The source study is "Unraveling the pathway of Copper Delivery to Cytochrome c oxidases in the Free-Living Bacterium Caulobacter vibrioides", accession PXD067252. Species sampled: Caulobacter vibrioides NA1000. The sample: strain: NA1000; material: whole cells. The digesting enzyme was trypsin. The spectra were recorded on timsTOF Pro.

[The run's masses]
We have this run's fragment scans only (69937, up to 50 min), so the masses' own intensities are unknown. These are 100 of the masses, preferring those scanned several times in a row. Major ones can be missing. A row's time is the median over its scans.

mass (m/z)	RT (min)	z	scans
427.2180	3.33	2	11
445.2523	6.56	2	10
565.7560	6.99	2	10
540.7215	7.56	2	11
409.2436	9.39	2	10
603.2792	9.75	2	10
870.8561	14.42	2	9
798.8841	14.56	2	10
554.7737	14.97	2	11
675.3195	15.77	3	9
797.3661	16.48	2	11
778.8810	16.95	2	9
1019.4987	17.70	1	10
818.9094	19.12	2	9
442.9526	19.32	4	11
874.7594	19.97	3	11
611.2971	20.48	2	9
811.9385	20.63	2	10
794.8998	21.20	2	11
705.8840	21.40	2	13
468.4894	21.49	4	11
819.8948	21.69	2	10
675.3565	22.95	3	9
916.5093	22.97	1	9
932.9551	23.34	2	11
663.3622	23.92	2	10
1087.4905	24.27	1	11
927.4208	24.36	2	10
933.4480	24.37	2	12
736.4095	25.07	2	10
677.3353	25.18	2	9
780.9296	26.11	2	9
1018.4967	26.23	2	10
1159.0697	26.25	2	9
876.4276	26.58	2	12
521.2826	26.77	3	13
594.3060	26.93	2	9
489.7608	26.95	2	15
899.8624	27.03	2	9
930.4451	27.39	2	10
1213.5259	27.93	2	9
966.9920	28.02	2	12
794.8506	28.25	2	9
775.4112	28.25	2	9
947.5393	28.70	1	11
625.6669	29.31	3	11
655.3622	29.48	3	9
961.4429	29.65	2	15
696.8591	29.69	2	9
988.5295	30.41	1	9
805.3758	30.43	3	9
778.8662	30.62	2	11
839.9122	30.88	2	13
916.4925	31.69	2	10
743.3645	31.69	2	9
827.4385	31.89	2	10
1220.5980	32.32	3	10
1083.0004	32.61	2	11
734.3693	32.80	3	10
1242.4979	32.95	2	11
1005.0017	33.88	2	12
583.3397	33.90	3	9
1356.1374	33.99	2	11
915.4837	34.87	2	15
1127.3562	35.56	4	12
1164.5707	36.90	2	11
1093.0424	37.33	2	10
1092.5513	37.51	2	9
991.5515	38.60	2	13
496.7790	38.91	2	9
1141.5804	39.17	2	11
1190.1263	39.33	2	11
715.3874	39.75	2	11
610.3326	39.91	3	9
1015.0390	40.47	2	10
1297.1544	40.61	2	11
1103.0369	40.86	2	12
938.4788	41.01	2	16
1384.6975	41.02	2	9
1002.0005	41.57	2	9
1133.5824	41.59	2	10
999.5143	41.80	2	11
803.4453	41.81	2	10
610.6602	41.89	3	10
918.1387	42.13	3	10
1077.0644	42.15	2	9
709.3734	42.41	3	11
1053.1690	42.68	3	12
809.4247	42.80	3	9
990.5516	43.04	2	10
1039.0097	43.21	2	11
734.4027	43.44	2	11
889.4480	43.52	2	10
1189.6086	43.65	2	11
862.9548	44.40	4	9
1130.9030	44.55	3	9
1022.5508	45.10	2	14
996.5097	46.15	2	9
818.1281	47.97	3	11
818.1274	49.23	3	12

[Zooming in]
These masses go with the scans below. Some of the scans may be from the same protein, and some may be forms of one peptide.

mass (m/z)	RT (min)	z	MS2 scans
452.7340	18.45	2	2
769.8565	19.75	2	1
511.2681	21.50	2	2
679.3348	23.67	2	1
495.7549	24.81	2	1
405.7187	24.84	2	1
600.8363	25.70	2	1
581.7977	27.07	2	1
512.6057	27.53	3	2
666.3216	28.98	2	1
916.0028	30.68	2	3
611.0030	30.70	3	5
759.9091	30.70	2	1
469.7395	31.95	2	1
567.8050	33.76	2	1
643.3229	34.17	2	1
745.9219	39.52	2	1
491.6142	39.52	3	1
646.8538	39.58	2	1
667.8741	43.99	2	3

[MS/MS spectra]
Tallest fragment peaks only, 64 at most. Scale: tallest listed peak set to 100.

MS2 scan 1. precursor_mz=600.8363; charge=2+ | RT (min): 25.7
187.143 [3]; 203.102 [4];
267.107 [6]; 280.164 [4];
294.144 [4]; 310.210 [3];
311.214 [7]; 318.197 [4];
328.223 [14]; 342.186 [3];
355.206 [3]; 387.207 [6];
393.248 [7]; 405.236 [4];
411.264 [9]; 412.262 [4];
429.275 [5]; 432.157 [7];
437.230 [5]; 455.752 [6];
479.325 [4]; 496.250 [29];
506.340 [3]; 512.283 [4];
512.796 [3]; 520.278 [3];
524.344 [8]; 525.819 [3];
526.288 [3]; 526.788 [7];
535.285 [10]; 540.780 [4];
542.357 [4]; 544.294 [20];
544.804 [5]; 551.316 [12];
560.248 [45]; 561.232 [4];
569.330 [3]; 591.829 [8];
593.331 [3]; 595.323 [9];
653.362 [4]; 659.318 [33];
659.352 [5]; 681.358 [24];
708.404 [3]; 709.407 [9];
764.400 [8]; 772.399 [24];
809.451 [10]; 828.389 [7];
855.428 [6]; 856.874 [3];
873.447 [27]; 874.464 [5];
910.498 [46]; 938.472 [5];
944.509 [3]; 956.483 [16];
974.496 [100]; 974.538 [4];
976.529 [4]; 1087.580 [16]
Fragment annotation:
| m/z | ion |
|---|---|
| 294.144 | y2 +M[Oxidation]K |
| 560.248 | y4 +HE |
| 659.318 | y5 +V |
| 772.399 | y6 +L |
| 873.447 | y7 +T |
| 437.230 | y7 2+ |
| 974.496 | y8 +T |
| 1087.580 | y9 +L |
| 544.294 | y9 2+ |
| 328.223 | b3 +ILT |
| 429.275 | b4 +T |
| 542.357 | b5 +L |
| 496.250 | y4-CH4SO |
| 595.323 | y5-CH4SO |
| 708.404 | y6-CH4SO |
| 809.451 | y7-CH4SO |
| 855.428 | y7-H2O |
| 910.498 | y8-CH4SO |
| 956.483 | y8-H2O |
| 535.285 | y9-H2O 2+ |
| 310.210 | b3-H2O |
| 411.264 | b4-H2O |
| 524.344 | b5-H2O |
| 591.829 | parent-H2O 2+ |
| 203.102 | TT internal |
| 267.107 | HE internal |
First choice: ILTTLVHEM[Oxidation]K (very high, 99%)
From: Acetyl-CoA acetyltransferase (CCNA_00544, A0A0H3C5Q0)

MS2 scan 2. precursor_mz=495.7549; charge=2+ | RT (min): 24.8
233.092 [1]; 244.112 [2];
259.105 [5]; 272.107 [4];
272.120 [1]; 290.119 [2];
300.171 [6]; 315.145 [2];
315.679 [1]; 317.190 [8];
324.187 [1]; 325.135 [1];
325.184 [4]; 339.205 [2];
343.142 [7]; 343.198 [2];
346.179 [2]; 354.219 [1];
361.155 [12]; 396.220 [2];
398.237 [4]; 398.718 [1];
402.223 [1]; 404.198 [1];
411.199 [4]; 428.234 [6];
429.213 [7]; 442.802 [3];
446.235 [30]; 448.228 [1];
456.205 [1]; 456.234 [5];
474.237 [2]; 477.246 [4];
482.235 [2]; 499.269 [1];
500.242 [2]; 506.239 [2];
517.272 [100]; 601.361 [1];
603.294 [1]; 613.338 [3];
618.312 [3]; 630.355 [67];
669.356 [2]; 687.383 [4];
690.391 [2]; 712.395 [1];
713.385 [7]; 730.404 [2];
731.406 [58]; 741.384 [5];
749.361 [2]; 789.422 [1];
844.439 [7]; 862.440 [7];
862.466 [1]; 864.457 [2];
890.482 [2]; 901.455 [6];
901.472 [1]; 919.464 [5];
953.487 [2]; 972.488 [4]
Fragment annotation:
| m/z | ion |
|---|---|
| 317.190 | y3 +AAR |
| 446.235 | y4 +E |
| 517.272 | y5 +A |
| 630.355 | y6 +L |
| 315.679 | y6 2+ |
| 731.406 | y7 +T |
| 862.440 | y8 +M |
| 919.464 | y9 +G |
| 361.155 | b4 |
| 474.237 | b5 +L |
| 300.171 | y3-NH3 |
| 429.213 | y4-NH3 |
| 499.269 | y5-H2O |
| 500.242 | y5-NH3 |
| 613.338 | y6-NH3 |
| 713.385 | y7-H2O |
| 844.439 | y8-H2O |
| 901.455 | y9-H2O |
| 343.142 | b4-H2O |
| 456.234 | b5-H2O |
| 272.107 | GMT-H2O internal |
| 290.119 | GMT internal |
| 346.179 | MTL internal |
First choice: AGMTLAEAAR (very high, 99%)
From: Histidinol-phosphate aminotransferase 2 (hisC2, Q9A5B6)

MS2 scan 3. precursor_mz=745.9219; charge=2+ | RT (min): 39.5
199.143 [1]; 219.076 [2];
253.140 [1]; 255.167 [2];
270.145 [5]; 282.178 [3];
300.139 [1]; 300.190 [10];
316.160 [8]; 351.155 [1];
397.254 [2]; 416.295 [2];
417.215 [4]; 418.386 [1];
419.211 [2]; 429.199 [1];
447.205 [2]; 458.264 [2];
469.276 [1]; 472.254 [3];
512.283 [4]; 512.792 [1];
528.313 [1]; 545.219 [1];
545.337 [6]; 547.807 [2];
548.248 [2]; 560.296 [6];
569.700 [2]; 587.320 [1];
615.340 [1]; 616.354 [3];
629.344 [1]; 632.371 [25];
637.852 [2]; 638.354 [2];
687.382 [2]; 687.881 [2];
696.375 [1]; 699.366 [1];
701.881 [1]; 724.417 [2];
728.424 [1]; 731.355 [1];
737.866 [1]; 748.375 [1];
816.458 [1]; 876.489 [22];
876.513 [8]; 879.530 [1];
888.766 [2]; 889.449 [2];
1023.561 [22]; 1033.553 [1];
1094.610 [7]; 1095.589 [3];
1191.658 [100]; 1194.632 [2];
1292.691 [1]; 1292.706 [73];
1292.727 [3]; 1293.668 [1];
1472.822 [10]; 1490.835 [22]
Fragment annotation:
| m/z | ion |
|---|---|
| 416.295 | y3 +LKR |
| 545.337 | y4 +E |
| 632.371 | y5 +S |
| 876.489 | y7 +MI |
| 1023.561 | y8 +F |
| 512.283 | y8 2+ |
| 1094.610 | y9 +A |
| 547.807 | y9 2+ |
| 1191.658 | y10 +P |
| 1292.706 | y11 +T |
| 199.143 | b2 +VV |
| 300.190 | b3 +T |
| 615.340 | b6 +PAF |
| 528.313 | y4-NH3 |
| 728.424 | y6-NH3 |
| 587.320 | y10-H2O 2+ |
| 637.852 | y11-H2O 2+ |
| 687.382 | y12-H2O 2+ |
| 687.881 | y12-NH3 2+ |
| 282.178 | b3-H2O |
| 1490.835 | parent |
| 270.145 | TPA internal |
| 447.205 | PAFM internal |
| 638.354 | y11-H2O 2+ isotope |
First choice: VVTPAFMISELKR (very high, 99%)
From: Flagellar biosynthetic protein FliP (fliP, Q45980)

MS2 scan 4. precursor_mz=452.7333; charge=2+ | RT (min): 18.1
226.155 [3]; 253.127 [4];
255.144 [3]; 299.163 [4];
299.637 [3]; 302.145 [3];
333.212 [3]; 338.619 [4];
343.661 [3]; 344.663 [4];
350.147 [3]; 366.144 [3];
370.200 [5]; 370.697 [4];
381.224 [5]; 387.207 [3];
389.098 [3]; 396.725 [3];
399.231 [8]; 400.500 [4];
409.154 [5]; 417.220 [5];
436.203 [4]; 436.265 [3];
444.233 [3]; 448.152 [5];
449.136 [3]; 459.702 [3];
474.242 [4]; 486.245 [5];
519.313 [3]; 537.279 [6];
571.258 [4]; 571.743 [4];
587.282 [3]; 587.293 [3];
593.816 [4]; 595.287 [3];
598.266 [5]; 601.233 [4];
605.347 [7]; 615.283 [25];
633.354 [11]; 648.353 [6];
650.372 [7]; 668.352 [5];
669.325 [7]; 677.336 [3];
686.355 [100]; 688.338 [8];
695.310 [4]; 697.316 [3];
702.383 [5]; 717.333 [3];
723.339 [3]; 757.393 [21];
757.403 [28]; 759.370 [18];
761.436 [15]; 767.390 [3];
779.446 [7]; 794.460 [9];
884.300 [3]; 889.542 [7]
Fragment annotation:
| m/z | ion |
|---|---|
| 417.220 | y3 +QNR |
| 486.245 | y4 +S[Dehydrated] |
| 587.293 | y5 +T |
| 686.355 | y6 +V |
| 757.393 | y7 +A |
| 668.352 | y6-H2O |
| 669.325 | y6-NH3 |
| 370.200 | y7-H2O 2+ |
First choice: FAVTS[Dehydrated]QNR (high, 85%); or FAVT[Dehydrated]SQNR (very low, 5%)
Positional isomers that this scan does not fully resolve.
From: Acetyl-CoA acetyltransferase (CCNA_00544, A0A0H3C5Q0)

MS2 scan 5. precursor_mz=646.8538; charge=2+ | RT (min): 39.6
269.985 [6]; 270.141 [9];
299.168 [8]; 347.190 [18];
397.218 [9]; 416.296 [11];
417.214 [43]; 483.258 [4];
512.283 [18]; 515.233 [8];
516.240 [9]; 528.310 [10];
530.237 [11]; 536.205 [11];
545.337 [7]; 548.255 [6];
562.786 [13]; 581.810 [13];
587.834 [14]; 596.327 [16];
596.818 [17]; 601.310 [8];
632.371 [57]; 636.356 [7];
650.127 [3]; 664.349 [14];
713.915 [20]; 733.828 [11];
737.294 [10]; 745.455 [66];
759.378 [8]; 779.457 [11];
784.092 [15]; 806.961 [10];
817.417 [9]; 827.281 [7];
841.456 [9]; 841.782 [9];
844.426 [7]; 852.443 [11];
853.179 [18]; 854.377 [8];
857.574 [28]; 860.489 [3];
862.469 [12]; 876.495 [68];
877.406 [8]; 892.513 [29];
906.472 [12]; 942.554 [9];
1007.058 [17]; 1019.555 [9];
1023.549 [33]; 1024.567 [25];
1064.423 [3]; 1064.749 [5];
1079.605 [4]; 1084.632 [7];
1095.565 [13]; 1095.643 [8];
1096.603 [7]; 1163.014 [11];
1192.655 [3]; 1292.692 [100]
Relative to scan 3, this peptide measures about 198.14 Da lighter. The peaks in common include that scan's y3, y4, y5, y7, y8 and y8 2+. Moved by the same mass: scan 3's b6 to 417.214 (b4 here).
Fragment annotation:
| m/z | ion |
|---|---|
| 416.296 | y3 +LKR |
| 545.337 | y4 +E |
| 632.371 | y5 +S |
| 745.455 | y6 +I |
| 876.495 | y7 +M |
| 1023.549 | y8 +F |
| 512.283 | y8 2+ |
| 596.327 | y10 2+ +PA |
| 270.141 | b3 +TPA |
| 417.214 | b4 +F |
| 548.255 | b5 +M |
| 877.406 | b8 +ISE |
| 528.310 | y4-NH3 |
| 530.237 | b5-H2O |
| 1292.692 | parent |
First choice: TPAFMISELKR (very high, 99%)
From: Flagellar biosynthetic protein FliP (fliP, Q45980)

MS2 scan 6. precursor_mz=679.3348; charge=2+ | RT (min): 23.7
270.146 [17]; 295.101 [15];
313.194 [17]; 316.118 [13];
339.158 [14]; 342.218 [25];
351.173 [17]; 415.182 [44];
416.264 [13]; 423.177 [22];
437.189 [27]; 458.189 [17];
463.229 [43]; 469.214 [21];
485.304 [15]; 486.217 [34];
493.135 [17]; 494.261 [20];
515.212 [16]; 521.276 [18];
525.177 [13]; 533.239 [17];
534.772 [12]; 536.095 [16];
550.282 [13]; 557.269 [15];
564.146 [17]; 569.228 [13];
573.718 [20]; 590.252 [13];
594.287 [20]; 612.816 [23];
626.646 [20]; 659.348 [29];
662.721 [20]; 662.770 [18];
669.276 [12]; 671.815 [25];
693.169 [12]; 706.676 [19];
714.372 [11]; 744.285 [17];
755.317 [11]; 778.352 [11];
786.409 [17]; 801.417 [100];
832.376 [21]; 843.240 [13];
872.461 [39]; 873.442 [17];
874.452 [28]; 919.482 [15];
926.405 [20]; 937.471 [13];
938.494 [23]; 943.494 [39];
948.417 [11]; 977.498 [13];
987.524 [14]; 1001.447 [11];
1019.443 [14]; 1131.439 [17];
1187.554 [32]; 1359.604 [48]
Fragment annotation:
| m/z | ion |
|---|---|
| 416.264 | y3 +LQR |
| 659.348 | y5 +DQ |
| 801.417 | y7 +AA |
| 872.461 | y8 +A |
| 943.494 | y9 +A |
| 1187.554 | y11 +DE |
| 594.287 | y11 2+ |
| 415.182 | b4 |
| 486.217 | b5 +A |
First choice: AVDEAAAADQLQR (high, 90%)
From: General secretion pathway protein F (pulF, A0A0H3C5C1)

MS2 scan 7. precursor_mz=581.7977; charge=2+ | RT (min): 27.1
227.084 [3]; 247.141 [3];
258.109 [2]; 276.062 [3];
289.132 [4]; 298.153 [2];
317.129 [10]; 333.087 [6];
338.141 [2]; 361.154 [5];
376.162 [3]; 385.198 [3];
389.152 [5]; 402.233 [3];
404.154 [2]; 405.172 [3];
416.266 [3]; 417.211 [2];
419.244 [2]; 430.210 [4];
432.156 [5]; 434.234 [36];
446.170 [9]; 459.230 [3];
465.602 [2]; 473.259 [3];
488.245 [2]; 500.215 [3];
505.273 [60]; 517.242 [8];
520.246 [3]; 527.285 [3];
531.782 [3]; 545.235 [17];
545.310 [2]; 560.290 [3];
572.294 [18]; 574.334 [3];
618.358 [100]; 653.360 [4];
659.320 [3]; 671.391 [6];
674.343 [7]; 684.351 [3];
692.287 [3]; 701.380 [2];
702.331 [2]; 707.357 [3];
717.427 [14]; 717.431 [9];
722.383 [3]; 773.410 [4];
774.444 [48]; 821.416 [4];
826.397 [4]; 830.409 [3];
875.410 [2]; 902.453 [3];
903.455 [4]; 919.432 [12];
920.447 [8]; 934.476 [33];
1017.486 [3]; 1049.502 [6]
Fragment annotation:
| m/z | ion |
|---|---|
| 434.234 | y4 |
| 505.273 | y5 +A |
| 618.358 | y6 +L |
| 717.427 | y7 +V |
| 774.444 | y8 +G |
| 934.476 | y9 +C[Carbamidomethyl] |
| 1049.502 | y10 +D |
| 389.152 | b3 +LDC[Carbamidomethyl] |
| 446.170 | b4 +G |
| 545.235 | b5 +V |
| 417.211 | y4-NH3 |
| 488.245 | y5-NH3 |
| 459.230 | y9-NH3 2+ |
| 361.154 | a3 |
| 517.242 | a5 |
| 317.129 | C[Carbamidomethyl]GV internal |
| 333.087 | DC[Carbamidomethyl]G internal |
| 430.210 | C[Carbamidomethyl]GVL internal |
| 432.156 | DC[Carbamidomethyl]GV internal |
First choice: LDC[Carbamidomethyl]GVLAGTTR (very high, 99%)
From: Probable branched-chain-amino-acid aminotransferase (CCNA_03047, A0A0H3CDT0)

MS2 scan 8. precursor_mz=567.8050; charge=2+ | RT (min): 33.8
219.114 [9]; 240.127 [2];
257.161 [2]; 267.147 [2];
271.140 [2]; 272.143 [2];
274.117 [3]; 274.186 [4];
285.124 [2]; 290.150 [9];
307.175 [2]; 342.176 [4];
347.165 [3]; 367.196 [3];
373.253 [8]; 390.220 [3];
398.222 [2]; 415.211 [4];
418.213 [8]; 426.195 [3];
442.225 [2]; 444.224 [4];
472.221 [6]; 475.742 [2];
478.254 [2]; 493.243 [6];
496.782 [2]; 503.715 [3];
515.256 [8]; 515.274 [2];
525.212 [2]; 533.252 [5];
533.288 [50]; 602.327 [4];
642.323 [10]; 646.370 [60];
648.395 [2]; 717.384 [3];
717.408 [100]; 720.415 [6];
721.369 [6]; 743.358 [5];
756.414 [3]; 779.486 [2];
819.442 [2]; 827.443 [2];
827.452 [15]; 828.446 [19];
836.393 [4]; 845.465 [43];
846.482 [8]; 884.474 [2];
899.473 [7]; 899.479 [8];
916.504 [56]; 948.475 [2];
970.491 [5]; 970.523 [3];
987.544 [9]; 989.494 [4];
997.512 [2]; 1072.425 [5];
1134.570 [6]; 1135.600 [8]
Fragment annotation:
| m/z | ion |
|---|---|
| 274.186 | y2 +VR |
| 373.253 | y3 +V |
| 533.288 | y4 +C[Carbamidomethyl] |
| 646.370 | y5 +L |
| 717.408 | y6 +A |
| 845.465 | y7 +Q |
| 916.504 | y8 +A |
| 987.544 | y9 +A |
| 219.114 | b2 +FA |
| 290.150 | b3 +A |
| 418.213 | b4 +Q |
| 602.327 | b6 +AL |
| 257.161 | y2-NH3 |
| 515.274 | y4-H2O |
| 828.446 | y7-NH3 |
| 899.479 | y8-NH3 |
| 970.523 | y9-NH3 |
| 272.143 | b3-H2O |
| 472.221 | b5-NH3 |
| 271.140 | AAQ internal |
| 342.176 | AAQA internal |
| 444.224 | ALC[Carbamidomethyl]V internal |
First choice: FAAQALC[Carbamidomethyl]VVR (very high, 99%)
From: Acetyl-CoA acetyltransferase (CCNA_00544, A0A0H3C5Q0)

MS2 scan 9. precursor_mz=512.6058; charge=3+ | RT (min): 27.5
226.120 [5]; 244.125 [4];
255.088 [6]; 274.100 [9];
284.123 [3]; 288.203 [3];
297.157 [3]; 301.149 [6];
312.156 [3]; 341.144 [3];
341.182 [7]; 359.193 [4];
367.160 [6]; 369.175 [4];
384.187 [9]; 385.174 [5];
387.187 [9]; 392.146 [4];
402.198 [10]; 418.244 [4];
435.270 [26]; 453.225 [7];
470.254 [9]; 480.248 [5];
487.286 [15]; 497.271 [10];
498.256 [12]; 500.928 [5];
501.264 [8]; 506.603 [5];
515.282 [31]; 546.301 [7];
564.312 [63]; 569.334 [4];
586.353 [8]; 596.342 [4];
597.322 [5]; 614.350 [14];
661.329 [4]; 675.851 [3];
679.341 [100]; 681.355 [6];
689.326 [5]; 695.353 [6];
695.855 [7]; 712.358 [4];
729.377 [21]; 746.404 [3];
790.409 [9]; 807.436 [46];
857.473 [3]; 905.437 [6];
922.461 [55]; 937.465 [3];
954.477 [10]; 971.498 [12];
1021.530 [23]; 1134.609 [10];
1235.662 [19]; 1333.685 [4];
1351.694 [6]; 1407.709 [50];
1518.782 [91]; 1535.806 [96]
Fragment annotation:
| m/z | ion |
|---|---|
| 288.203 | y2 +IR |
| 435.270 | y3 +F |
| 564.312 | y4 +E |
| 679.341 | y5 +D |
| 807.436 | y6 +K |
| 922.461 | y7 +D |
| 1021.530 | y8 +V |
| 1134.609 | y9 +I |
| 1235.662 | y10 +T |
| 675.851 | y11 2+ +D |
| 1407.709 | y12 +G |
| 301.149 | b3 +KGD |
| 402.198 | b4 +T |
| 515.282 | b5 +I |
| 614.350 | b6 +V |
| 729.377 | b7 +D |
| 857.473 | b8 +K |
| 681.355 | b12 2+ |
| 418.244 | y3-NH3 |
| 546.301 | y4-H2O |
| 661.329 | y5-H2O |
| 790.409 | y6-NH3 |
| 905.437 | y7-NH3 |
| 453.225 | y7-NH3 2+ |
| 695.353 | y12-H2O 2+ |
| 284.123 | b3-NH3 |
| 384.187 | b4-H2O |
| 385.174 | b4-NH3 |
| 497.271 | b5-H2O |
| 498.256 | b5-NH3 |
| 596.342 | b6-H2O |
| 597.322 | b6-NH3 |
| 487.286 | a5 |
| 586.353 | a6 |
| 506.603 | parent-H2O 3+ |
| 1535.806 | parent |
| 274.100 | GDT internal |
| 387.187 | GDTI internal |
| 392.146 | DEF internal |
| 695.855 | y12-H2O 2+ isotope |
First choice: KGDTIVDKDEFIR (very high, 99%)
From: Acetyl-CoA acetyltransferase (CCNA_00544, A0A0H3C5Q0)

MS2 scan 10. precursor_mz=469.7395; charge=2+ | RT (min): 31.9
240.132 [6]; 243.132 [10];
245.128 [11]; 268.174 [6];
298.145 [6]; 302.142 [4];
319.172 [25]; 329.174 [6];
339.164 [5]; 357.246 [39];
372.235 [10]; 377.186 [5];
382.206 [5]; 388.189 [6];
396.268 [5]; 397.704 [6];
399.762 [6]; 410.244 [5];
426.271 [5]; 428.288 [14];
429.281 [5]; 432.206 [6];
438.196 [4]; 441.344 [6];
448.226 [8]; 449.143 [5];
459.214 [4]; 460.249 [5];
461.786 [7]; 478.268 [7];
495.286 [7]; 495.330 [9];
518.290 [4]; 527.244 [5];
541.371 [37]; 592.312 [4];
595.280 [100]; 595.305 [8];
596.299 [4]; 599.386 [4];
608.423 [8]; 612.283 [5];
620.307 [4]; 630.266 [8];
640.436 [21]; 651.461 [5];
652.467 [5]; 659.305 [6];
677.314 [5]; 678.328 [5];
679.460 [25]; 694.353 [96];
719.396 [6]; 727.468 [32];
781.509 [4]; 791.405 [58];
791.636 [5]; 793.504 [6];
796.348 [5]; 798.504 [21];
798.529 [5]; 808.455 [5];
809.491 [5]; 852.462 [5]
Fragment annotation:
| m/z | ion |
|---|---|
| 319.172 | y3 +SGR |
| 595.280 | y5 +FE |
| 298.145 | y5 2+ |
| 694.353 | y6 +V |
| 791.405 | y7 +P |
| 245.128 | b2 +FP |
| 620.307 | b5 +VFE |
| 302.142 | y3-NH3 |
| 339.164 | y6-NH3 2+ |
| 592.312 | a5 |
First choice: FPVFESGR (very high, 98%)
From: Octanoyltransferase (lipB, Q9A6B8)

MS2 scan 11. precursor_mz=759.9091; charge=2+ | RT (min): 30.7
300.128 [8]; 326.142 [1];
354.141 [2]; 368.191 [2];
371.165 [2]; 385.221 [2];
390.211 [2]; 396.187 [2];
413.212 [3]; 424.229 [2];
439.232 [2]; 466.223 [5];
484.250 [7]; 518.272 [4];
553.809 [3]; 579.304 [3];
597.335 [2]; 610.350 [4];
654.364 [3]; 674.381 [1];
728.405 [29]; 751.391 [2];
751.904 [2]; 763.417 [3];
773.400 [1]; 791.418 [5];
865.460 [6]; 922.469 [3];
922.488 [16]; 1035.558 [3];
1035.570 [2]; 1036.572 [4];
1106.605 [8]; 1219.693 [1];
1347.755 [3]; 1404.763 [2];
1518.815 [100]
Fragment annotation:
| m/z | ion |
|---|---|
| 390.211 | y4 |
| 518.272 | y6 +GA |
| 728.405 | y8 +PI |
| 865.460 | y9 +H |
| 922.488 | y10 +G |
| 1035.570 | y11 +I |
| 1106.605 | y12 +A |
| 553.809 | y12 2+ |
| 1219.693 | y13 +I |
| 610.350 | y13 2+ |
| 1347.755 | y15 +GA |
| 674.381 | y15 2+ |
| 1404.763 | y16 +G |
| 300.128 | b4 |
| 413.212 | b5 +I |
| 484.250 | b6 +A |
| 597.335 | b7 +I |
| 654.364 | b8 +G |
| 791.418 | b9 +H |
| 424.229 | y9-H2O 2+ |
| 396.187 | b5-NH3 |
| 773.400 | b9-H2O |
| 385.221 | a5 |
| 763.417 | a9 |
| 751.391 | parent-NH3 2+ |
| 1518.815 | parent |
First choice: NGGAIAIGHPIGASGAR (high, 85%); or NGGAIALGHPLGASGAR (very low, 10%)
The sequence fits with Ile and with Leu.
From: Acetyl-CoA acetyltransferase (CCNA_00544, A0A0H3C5Q0)

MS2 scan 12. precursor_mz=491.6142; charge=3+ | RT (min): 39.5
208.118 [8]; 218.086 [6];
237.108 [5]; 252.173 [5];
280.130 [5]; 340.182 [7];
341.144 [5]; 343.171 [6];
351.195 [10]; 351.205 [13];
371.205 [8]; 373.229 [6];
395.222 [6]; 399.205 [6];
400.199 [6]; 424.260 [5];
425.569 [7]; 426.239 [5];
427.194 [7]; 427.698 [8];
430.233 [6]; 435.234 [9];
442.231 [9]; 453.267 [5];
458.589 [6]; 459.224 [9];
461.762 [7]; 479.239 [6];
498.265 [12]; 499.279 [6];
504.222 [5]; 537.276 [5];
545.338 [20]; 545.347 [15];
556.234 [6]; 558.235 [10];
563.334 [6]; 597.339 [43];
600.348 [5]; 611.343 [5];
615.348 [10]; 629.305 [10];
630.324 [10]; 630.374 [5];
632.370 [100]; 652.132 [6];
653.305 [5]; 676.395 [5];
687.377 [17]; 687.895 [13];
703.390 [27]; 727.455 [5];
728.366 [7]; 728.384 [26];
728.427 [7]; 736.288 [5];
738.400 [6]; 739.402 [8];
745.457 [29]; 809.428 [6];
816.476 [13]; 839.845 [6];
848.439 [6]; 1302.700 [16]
Fragment annotation:
| m/z | ion |
|---|---|
| 545.338 | y4 |
| 632.370 | y5 +S |
| 745.457 | y6 +I |
| 373.229 | y6 2+ |
| 425.569 | y11 3+ |
| 687.377 | y12 2+ +V |
| 458.589 | y12 3+ |
| 597.339 | b6 |
| 728.384 | b7 +M |
| 615.348 | y5-NH3 |
| 727.455 | y6-H2O |
| 728.427 | y6-NH3 |
| 430.233 | y7-NH3 2+ |
First choice: VVT[Dehydrated]PAFMISELKR (very low, 35%)
From: Flagellar biosynthetic protein FliP (fliP, Q45980), if the peptide is right

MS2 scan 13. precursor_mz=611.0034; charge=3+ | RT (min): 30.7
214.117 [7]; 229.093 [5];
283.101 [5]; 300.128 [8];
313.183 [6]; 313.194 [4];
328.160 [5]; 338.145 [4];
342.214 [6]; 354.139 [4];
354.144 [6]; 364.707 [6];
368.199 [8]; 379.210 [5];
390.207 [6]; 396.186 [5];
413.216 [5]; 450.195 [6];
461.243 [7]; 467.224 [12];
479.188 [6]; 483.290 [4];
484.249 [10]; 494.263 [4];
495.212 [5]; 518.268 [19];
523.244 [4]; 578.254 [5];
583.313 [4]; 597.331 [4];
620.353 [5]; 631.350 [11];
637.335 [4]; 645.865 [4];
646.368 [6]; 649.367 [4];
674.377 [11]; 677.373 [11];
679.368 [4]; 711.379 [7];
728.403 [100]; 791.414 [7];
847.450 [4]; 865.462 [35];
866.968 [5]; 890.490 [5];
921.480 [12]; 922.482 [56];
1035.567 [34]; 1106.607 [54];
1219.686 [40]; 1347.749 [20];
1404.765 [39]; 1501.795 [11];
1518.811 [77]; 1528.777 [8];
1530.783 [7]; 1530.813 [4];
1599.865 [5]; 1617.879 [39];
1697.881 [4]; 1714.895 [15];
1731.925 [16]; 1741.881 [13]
Compared with scan 11, the neutral mass is about 312.18 Da heavier. Recurring here: that scan's y9, y10, y11, y12, y13, y15, y15 2+ and y16.
Fragment annotation:
| m/z | ion |
|---|---|
| 390.207 | y4 |
| 461.243 | y5 +A |
| 518.268 | y6 +G |
| 631.350 | y7 +I |
| 728.403 | y8 +P |
| 364.707 | y8 2+ |
| 865.462 | y9 +H |
| 922.482 | y10 +G |
| 1035.567 | y11 +I |
| 1106.607 | y12 +A |
| 1219.686 | y13 +I |
| 645.865 | y14 2+ +A |
| 1347.749 | y15 +G |
| 674.377 | y15 2+ |
| 1404.765 | y16 +G |
| 1518.811 | y17 +N |
| 1617.879 | y18 +V |
| 1731.925 | y19 +N |
| 214.117 | b2 +VN |
| 313.183 | b3 +V |
| 484.249 | b5 +NG |
| 711.379 | y8-NH3 |
| 847.450 | y9-H2O |
| 1501.795 | y17-NH3 |
| 1599.865 | y18-H2O |
| 1714.895 | y19-NH3 |
| 467.224 | b5-NH3 |
| 229.093 | NGG internal |
| 300.128 | NGGA internal |
| 328.160 | NVN internal |
| 379.210 | AIGH internal |
| 646.368 | y14 2+ isotope |
First choice: VNVNGGAIAIGHPIGASGAR (very high, 99%)
From: Acetyl-CoA acetyltransferase (CCNA_00544, A0A0H3C5Q0)

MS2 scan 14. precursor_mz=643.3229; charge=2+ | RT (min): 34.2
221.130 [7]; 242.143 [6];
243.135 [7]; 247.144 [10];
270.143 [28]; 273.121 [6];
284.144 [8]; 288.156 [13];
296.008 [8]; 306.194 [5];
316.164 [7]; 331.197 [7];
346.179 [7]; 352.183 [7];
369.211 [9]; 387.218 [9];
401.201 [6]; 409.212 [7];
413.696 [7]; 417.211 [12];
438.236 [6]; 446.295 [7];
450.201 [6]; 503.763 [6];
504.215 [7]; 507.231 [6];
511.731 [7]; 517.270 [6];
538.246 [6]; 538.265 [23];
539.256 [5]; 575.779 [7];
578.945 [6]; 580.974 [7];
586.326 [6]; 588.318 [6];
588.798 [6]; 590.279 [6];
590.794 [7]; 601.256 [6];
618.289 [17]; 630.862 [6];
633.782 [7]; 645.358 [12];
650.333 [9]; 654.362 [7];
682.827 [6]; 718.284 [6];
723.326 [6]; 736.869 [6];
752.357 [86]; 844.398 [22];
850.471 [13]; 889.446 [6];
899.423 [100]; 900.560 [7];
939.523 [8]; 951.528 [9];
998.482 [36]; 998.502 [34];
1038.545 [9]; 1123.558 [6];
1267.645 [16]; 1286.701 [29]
Fragment annotation:
| m/z | ion |
|---|---|
| 409.212 | y3 +AYR |
| 538.265 | y4 +E |
| 752.357 | y6 +VD |
| 899.423 | y7 +F |
| 998.502 | y8 +V |
| 288.156 | b3 +STV |
| 387.218 | b4 +V |
| 590.794 | y10-H2O 2+ |
| 270.143 | b3-H2O |
| 369.211 | b4-H2O |
| 247.144 | VF internal |
First choice: STVVFVDEAYR (very high, 99%)
From: Histidinol-phosphate aminotransferase 2 (hisC2, Q9A5B6)

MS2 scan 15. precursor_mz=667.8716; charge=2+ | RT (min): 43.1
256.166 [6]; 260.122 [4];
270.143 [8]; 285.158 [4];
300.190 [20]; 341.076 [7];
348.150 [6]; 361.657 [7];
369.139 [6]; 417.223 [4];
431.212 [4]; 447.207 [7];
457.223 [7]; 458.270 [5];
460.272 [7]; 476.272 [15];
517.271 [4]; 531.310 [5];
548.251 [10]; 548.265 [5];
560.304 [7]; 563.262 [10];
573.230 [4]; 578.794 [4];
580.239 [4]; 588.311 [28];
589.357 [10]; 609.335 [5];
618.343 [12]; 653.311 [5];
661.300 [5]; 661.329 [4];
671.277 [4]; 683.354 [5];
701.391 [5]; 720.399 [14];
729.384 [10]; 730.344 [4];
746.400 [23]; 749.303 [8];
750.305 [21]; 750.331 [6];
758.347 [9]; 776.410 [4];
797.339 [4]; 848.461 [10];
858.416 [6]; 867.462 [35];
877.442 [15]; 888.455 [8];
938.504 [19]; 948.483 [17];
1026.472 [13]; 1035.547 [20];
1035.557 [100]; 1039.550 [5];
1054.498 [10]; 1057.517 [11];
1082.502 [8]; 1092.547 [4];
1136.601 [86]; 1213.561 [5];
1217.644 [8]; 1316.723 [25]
Against scan 3, the neutral mass is about 156.10 Da lighter. The peaks in common include that scan's b3. Shifted by that mass: scan 3's y5 to 476.272 (y4 here), y7 to 720.399 (y6 here), y8 to 867.462 (y7 here), y9 to 938.504 (y8 here), y10 to 1035.557 (y9 here).
Fragment annotation:
| m/z | ion |
|---|---|
| 476.272 | y4 |
| 589.357 | y5 +I |
| 720.399 | y6 +M |
| 867.462 | y7 +F |
| 938.504 | y8 +A |
| 1035.557 | y9 +P |
| 1136.601 | y10 +T |
| 618.343 | y11 2+ +V |
| 300.190 | b3 +VVT |
| 746.400 | b7 |
| 458.270 | y4-H2O |
| 1217.644 | y11-H2O |
| 609.335 | y11-H2O 2+ |
| 447.207 | PAFM internal |
First choice: VVTPAFMISELK (very high, 99%)
From: Flagellar biosynthetic protein FliP (fliP, Q45980)
Probable co-eluting peptide: VASTAEDIAGAAVFLASPASR (3+), giving y5 517.271, y6 588.311, y7 701.391, y8 848.461, b12 1057.517

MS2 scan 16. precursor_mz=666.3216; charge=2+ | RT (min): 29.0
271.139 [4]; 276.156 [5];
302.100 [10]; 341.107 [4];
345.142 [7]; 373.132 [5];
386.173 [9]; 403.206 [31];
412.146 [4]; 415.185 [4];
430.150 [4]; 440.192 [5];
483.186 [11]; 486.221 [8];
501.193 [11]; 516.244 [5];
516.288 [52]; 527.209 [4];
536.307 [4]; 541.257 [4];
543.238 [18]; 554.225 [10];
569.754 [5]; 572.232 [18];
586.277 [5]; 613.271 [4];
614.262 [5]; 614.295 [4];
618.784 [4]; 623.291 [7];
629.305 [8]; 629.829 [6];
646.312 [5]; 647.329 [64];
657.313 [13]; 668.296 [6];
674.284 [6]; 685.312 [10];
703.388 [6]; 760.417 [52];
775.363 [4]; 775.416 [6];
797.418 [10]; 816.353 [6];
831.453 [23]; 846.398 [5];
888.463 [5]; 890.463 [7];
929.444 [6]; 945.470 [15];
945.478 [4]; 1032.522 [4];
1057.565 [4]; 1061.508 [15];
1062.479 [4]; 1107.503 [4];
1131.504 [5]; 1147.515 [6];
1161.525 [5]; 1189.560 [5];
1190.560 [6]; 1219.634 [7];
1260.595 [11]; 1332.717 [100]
Fragment annotation:
| m/z | ion |
|---|---|
| 403.206 | y3 +NNR |
| 516.288 | y4 +L |
| 647.329 | y5 +M |
| 760.417 | y6 +L |
| 831.453 | y7 +A |
| 1061.508 | y9 +DD |
| 1189.560 | y11 +GA |
| 1260.595 | y12 +A |
| 271.139 | b4 |
| 386.173 | b5 +D |
| 501.193 | b6 +D |
| 572.232 | b7 +A |
| 685.312 | b8 +L |
| 816.353 | b9 +M |
| 929.444 | b10 +L |
| 586.277 | y11-H2O 2+ |
| 483.186 | b6-H2O |
| 554.225 | b7-H2O |
| 657.313 | parent-H2O 2+ |
| 302.100 | ADD internal |
| 415.185 | DDAL internal |
| 1190.560 | y11 isotope |
First choice: AAGADDALMLNNR (very high, 99%)
From: Probable branched-chain-amino-acid aminotransferase (CCNA_03047, A0A0H3CDT0)

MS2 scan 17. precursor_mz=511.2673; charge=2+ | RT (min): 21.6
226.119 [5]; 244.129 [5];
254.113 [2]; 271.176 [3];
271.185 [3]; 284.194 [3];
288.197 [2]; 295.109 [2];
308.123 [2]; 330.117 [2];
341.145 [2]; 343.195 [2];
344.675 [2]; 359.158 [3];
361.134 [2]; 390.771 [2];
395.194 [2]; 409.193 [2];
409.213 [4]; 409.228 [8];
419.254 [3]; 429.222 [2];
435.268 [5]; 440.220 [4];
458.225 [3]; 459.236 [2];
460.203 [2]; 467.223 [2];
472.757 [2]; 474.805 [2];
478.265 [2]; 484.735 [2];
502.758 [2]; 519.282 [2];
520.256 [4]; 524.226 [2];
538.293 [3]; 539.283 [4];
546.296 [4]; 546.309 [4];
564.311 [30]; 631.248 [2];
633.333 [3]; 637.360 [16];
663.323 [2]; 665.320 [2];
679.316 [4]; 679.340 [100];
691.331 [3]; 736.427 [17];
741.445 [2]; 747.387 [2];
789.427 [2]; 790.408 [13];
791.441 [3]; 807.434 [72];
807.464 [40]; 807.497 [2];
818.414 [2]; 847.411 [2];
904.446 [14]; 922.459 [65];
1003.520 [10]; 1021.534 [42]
Relative to scan 9, the neutral mass is about 514.28 Da lighter. The peaks in common include that scan's y3, y4, y5, y6 and y7. Shifted by that mass: that scan's b8 to 343.195 (b3 here).
Fragment annotation:
| m/z | ion |
|---|---|
| 435.268 | y3 +FIR |
| 564.311 | y4 +E |
| 679.340 | y5 +D |
| 807.434 | y6 +K |
| 922.459 | y7 +D |
| 343.195 | b3 +VDK |
| 458.225 | b4 +D |
| 847.411 | b7 +EFI |
| 271.176 | y2-NH3 |
| 546.309 | y4-H2O |
| 789.427 | y6-H2O |
| 790.408 | y6-NH3 |
| 904.446 | y7-H2O |
| 359.158 | b6-NH3 2+ |
| 502.758 | parent-NH3 2+ |
| 244.129 | DK internal |
First choice: VDKDEFIR (very high, 99%)
From: Acetyl-CoA acetyltransferase (CCNA_00544, A0A0H3C5Q0)

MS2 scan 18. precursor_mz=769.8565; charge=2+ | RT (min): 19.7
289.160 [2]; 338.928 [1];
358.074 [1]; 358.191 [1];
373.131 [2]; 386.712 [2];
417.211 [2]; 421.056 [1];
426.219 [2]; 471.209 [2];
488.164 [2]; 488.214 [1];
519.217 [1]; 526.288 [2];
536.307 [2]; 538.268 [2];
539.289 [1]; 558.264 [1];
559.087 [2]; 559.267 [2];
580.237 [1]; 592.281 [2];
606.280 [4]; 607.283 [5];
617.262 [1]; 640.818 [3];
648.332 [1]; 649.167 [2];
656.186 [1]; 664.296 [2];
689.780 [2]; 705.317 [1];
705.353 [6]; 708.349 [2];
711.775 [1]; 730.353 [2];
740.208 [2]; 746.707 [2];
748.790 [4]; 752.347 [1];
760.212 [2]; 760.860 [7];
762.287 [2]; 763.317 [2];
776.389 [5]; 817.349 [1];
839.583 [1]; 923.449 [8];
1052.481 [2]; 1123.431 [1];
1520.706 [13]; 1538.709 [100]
Fragment annotation:
| m/z | ion |
|---|---|
| 289.160 | y2 +NR |
| 606.280 | y5 +TSQ[Deamidated] |
| 705.353 | y6 +V |
| 776.389 | y7 +A |
| 923.449 | y8 +F |
| 526.288 | y9 2+ +K |
| 373.131 | b3 +EDQ |
| 488.164 | b4 +D |
| 763.317 | b6 +KF |
| 488.214 | y4-NH3 |
| 817.349 | b7-NH3 |
| 617.262 | b11-NH3 2+ |
| 760.860 | parent-H2O 2+ |
| 1538.709 | parent |
First choice: EDQDKFAVTSQ[Deamidated]NR (moderate, 80%); or EDQDKFAVTSQN[Deamidated]R (very low, 10%)
Positional isomers that this scan does not fully resolve.
From: Acetyl-CoA acetyltransferase (CCNA_00544, A0A0H3C5Q0)

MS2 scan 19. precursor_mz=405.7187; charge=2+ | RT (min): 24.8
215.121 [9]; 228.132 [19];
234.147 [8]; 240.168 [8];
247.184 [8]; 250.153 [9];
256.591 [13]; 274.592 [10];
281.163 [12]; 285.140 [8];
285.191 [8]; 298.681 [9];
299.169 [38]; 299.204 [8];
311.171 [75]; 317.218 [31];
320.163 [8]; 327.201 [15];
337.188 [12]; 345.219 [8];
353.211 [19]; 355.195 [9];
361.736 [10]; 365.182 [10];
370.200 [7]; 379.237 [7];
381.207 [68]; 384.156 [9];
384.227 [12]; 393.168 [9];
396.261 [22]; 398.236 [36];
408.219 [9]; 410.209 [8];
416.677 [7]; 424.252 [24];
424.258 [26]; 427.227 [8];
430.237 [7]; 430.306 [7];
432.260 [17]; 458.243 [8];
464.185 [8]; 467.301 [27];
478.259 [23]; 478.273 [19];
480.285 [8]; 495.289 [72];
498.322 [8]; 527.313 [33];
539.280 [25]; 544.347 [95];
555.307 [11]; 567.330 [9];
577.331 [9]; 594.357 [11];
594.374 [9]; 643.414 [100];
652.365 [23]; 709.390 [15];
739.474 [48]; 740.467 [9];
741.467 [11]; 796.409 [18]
Fragment annotation:
| m/z | ion |
|---|---|
| 234.147 | y2 +SK |
| 381.207 | y3 +F |
| 539.280 | y5 +SA |
| 652.365 | y6 +L |
| 709.390 | y7 +G |
| 355.195 | y7 2+ |
| 430.237 | b5 |
First choice: TGLSAFSK (high, 90%)
From: Histidinol-phosphate aminotransferase 2 (hisC2, Q9A5B6)
Probable co-eluting peptide: APVNIAVK (2+), giving y3 317.218, b5 495.289, y5 544.347, y6 643.414, y7 740.467

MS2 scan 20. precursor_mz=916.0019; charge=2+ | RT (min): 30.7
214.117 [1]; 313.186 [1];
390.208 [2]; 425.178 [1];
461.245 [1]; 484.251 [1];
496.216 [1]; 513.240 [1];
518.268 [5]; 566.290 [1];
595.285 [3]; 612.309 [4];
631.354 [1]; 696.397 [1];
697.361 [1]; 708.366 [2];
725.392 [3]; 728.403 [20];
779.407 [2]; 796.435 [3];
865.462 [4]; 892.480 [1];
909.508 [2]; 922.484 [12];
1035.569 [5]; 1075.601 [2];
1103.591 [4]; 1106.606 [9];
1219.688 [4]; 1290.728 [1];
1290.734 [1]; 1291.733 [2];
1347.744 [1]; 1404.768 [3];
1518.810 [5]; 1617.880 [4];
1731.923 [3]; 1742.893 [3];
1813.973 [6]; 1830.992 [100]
The same neutral mass as scan 13, in a different charge state and at about the same time. The peaks in common include scan 13's y11, y12, y13, y15, y16, y17, y18 and y19.
Fragment annotation:
| m/z | ion |
|---|---|
| 390.208 | y4 |
| 461.245 | y5 +A |
| 518.268 | y6 +G |
| 631.354 | y7 +I |
| 728.403 | y8 +P |
| 865.462 | y9 +H |
| 922.484 | y10 +G |
| 1035.569 | y11 +I |
| 1106.606 | y12 +A |
| 1219.688 | y13 +I |
| 1290.728 | y14 +A |
| 1347.744 | y15 +G |
| 1404.768 | y16 +G |
| 1518.810 | y17 +N |
| 1617.880 | y18 +V |
| 1731.923 | y19 +N |
| 214.117 | b2 +VN |
| 313.186 | b3 +V |
| 484.251 | b5 +NG |
| 612.309 | b7 +GA |
| 725.392 | b8 +I |
| 796.435 | b9 +A |
| 909.508 | b10 +I |
| 1103.591 | b12 +GH |
| 595.285 | b7-NH3 |
| 708.366 | b8-NH3 |
| 779.407 | b9-NH3 |
| 892.480 | b10-NH3 |
| 1075.601 | a12 |
| 1830.992 | parent |
| 1291.733 | y14 isotope |
First choice: VNVNGGAIAIGHPIGASGAR (very high, 99%)
From: Acetyl-CoA acetyltransferase (CCNA_00544, A0A0H3C5Q0)

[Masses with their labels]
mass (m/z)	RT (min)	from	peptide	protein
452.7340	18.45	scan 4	FAVTS[Dehydrated]QNR (site uncertain)	Acetyl-CoA acetyltransferase (A0A0H3C5Q0)
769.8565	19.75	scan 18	EDQDKFAVTSQ[Deamidated]NR (site uncertain)	Acetyl-CoA acetyltransferase (A0A0H3C5Q0)
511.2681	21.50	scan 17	VDKDEFIR	Acetyl-CoA acetyltransferase (A0A0H3C5Q0)
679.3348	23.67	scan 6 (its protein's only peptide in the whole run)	AVDEAAAADQLQR	pulF (rests on one peptide)
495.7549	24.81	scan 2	AGMTLAEAAR	hisC2
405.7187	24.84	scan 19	TGLSAFSK	hisC2
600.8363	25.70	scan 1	ILTTLVHEM[Oxidation]K	Acetyl-CoA acetyltransferase (A0A0H3C5Q0)
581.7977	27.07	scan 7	LDC[Carbamidomethyl]GVLAGTTR	Probable branched-chain-amino-acid aminotransferase (A0A0H3CDT0)
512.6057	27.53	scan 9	KGDTIVDKDEFIR	Acetyl-CoA acetyltransferase (A0A0H3C5Q0)
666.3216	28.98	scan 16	AAGADDALMLNNR	Probable branched-chain-amino-acid aminotransferase (A0A0H3CDT0)
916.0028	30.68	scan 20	VNVNGGAIAIGHPIGASGAR	Acetyl-CoA acetyltransferase (A0A0H3C5Q0)
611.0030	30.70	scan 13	VNVNGGAIAIGHPIGASGAR	Acetyl-CoA acetyltransferase (A0A0H3C5Q0)
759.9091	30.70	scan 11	NGGAIAIGHPIGASGAR	Acetyl-CoA acetyltransferase (A0A0H3C5Q0)
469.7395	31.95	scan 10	FPVFESGR	lipB
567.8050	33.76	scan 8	FAAQALC[Carbamidomethyl]VVR	Acetyl-CoA acetyltransferase (A0A0H3C5Q0)
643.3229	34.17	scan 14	STVVFVDEAYR	hisC2
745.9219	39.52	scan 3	VVTPAFMISELKR	fliP
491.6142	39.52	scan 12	VVT[Dehydrated]PAFMISELKR (only a guess)	fliP, if the peptide is right
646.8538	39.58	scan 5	TPAFMISELKR	fliP
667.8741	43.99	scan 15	VVTPAFMISELK	fliP

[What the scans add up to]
- Scans 1, 4, 8, 9, 11, 13, 17, 18 and 20: 8 peptides of Acetyl-CoA acetyltransferase (CCNA_00544, A0A0H3C5Q0). These scans cover residues 172-184, 207-219, 318-327 and 336-365 of its 391 residues.
- Scans 2, 14 and 19: 3 peptides of Histidinol-phosphate aminotransferase 2 (hisC2, Q9A5B6). These scans cover residues 34-43, 45-52 and 203-213 of its 378 residues.
- Scans 3, 5 and 15: 3 peptides of Flagellar biosynthetic protein FliP (fliP, Q45980). These scans cover residues 186-198 of its 266 residues. Scan 12 may belong here too.
- Scans 7 and 16: 2 peptides of Probable branched-chain-amino-acid aminotransferase (CCNA_03047, A0A0H3CDT0). These scans cover residues 145-157 and 181-191 of its 251 residues.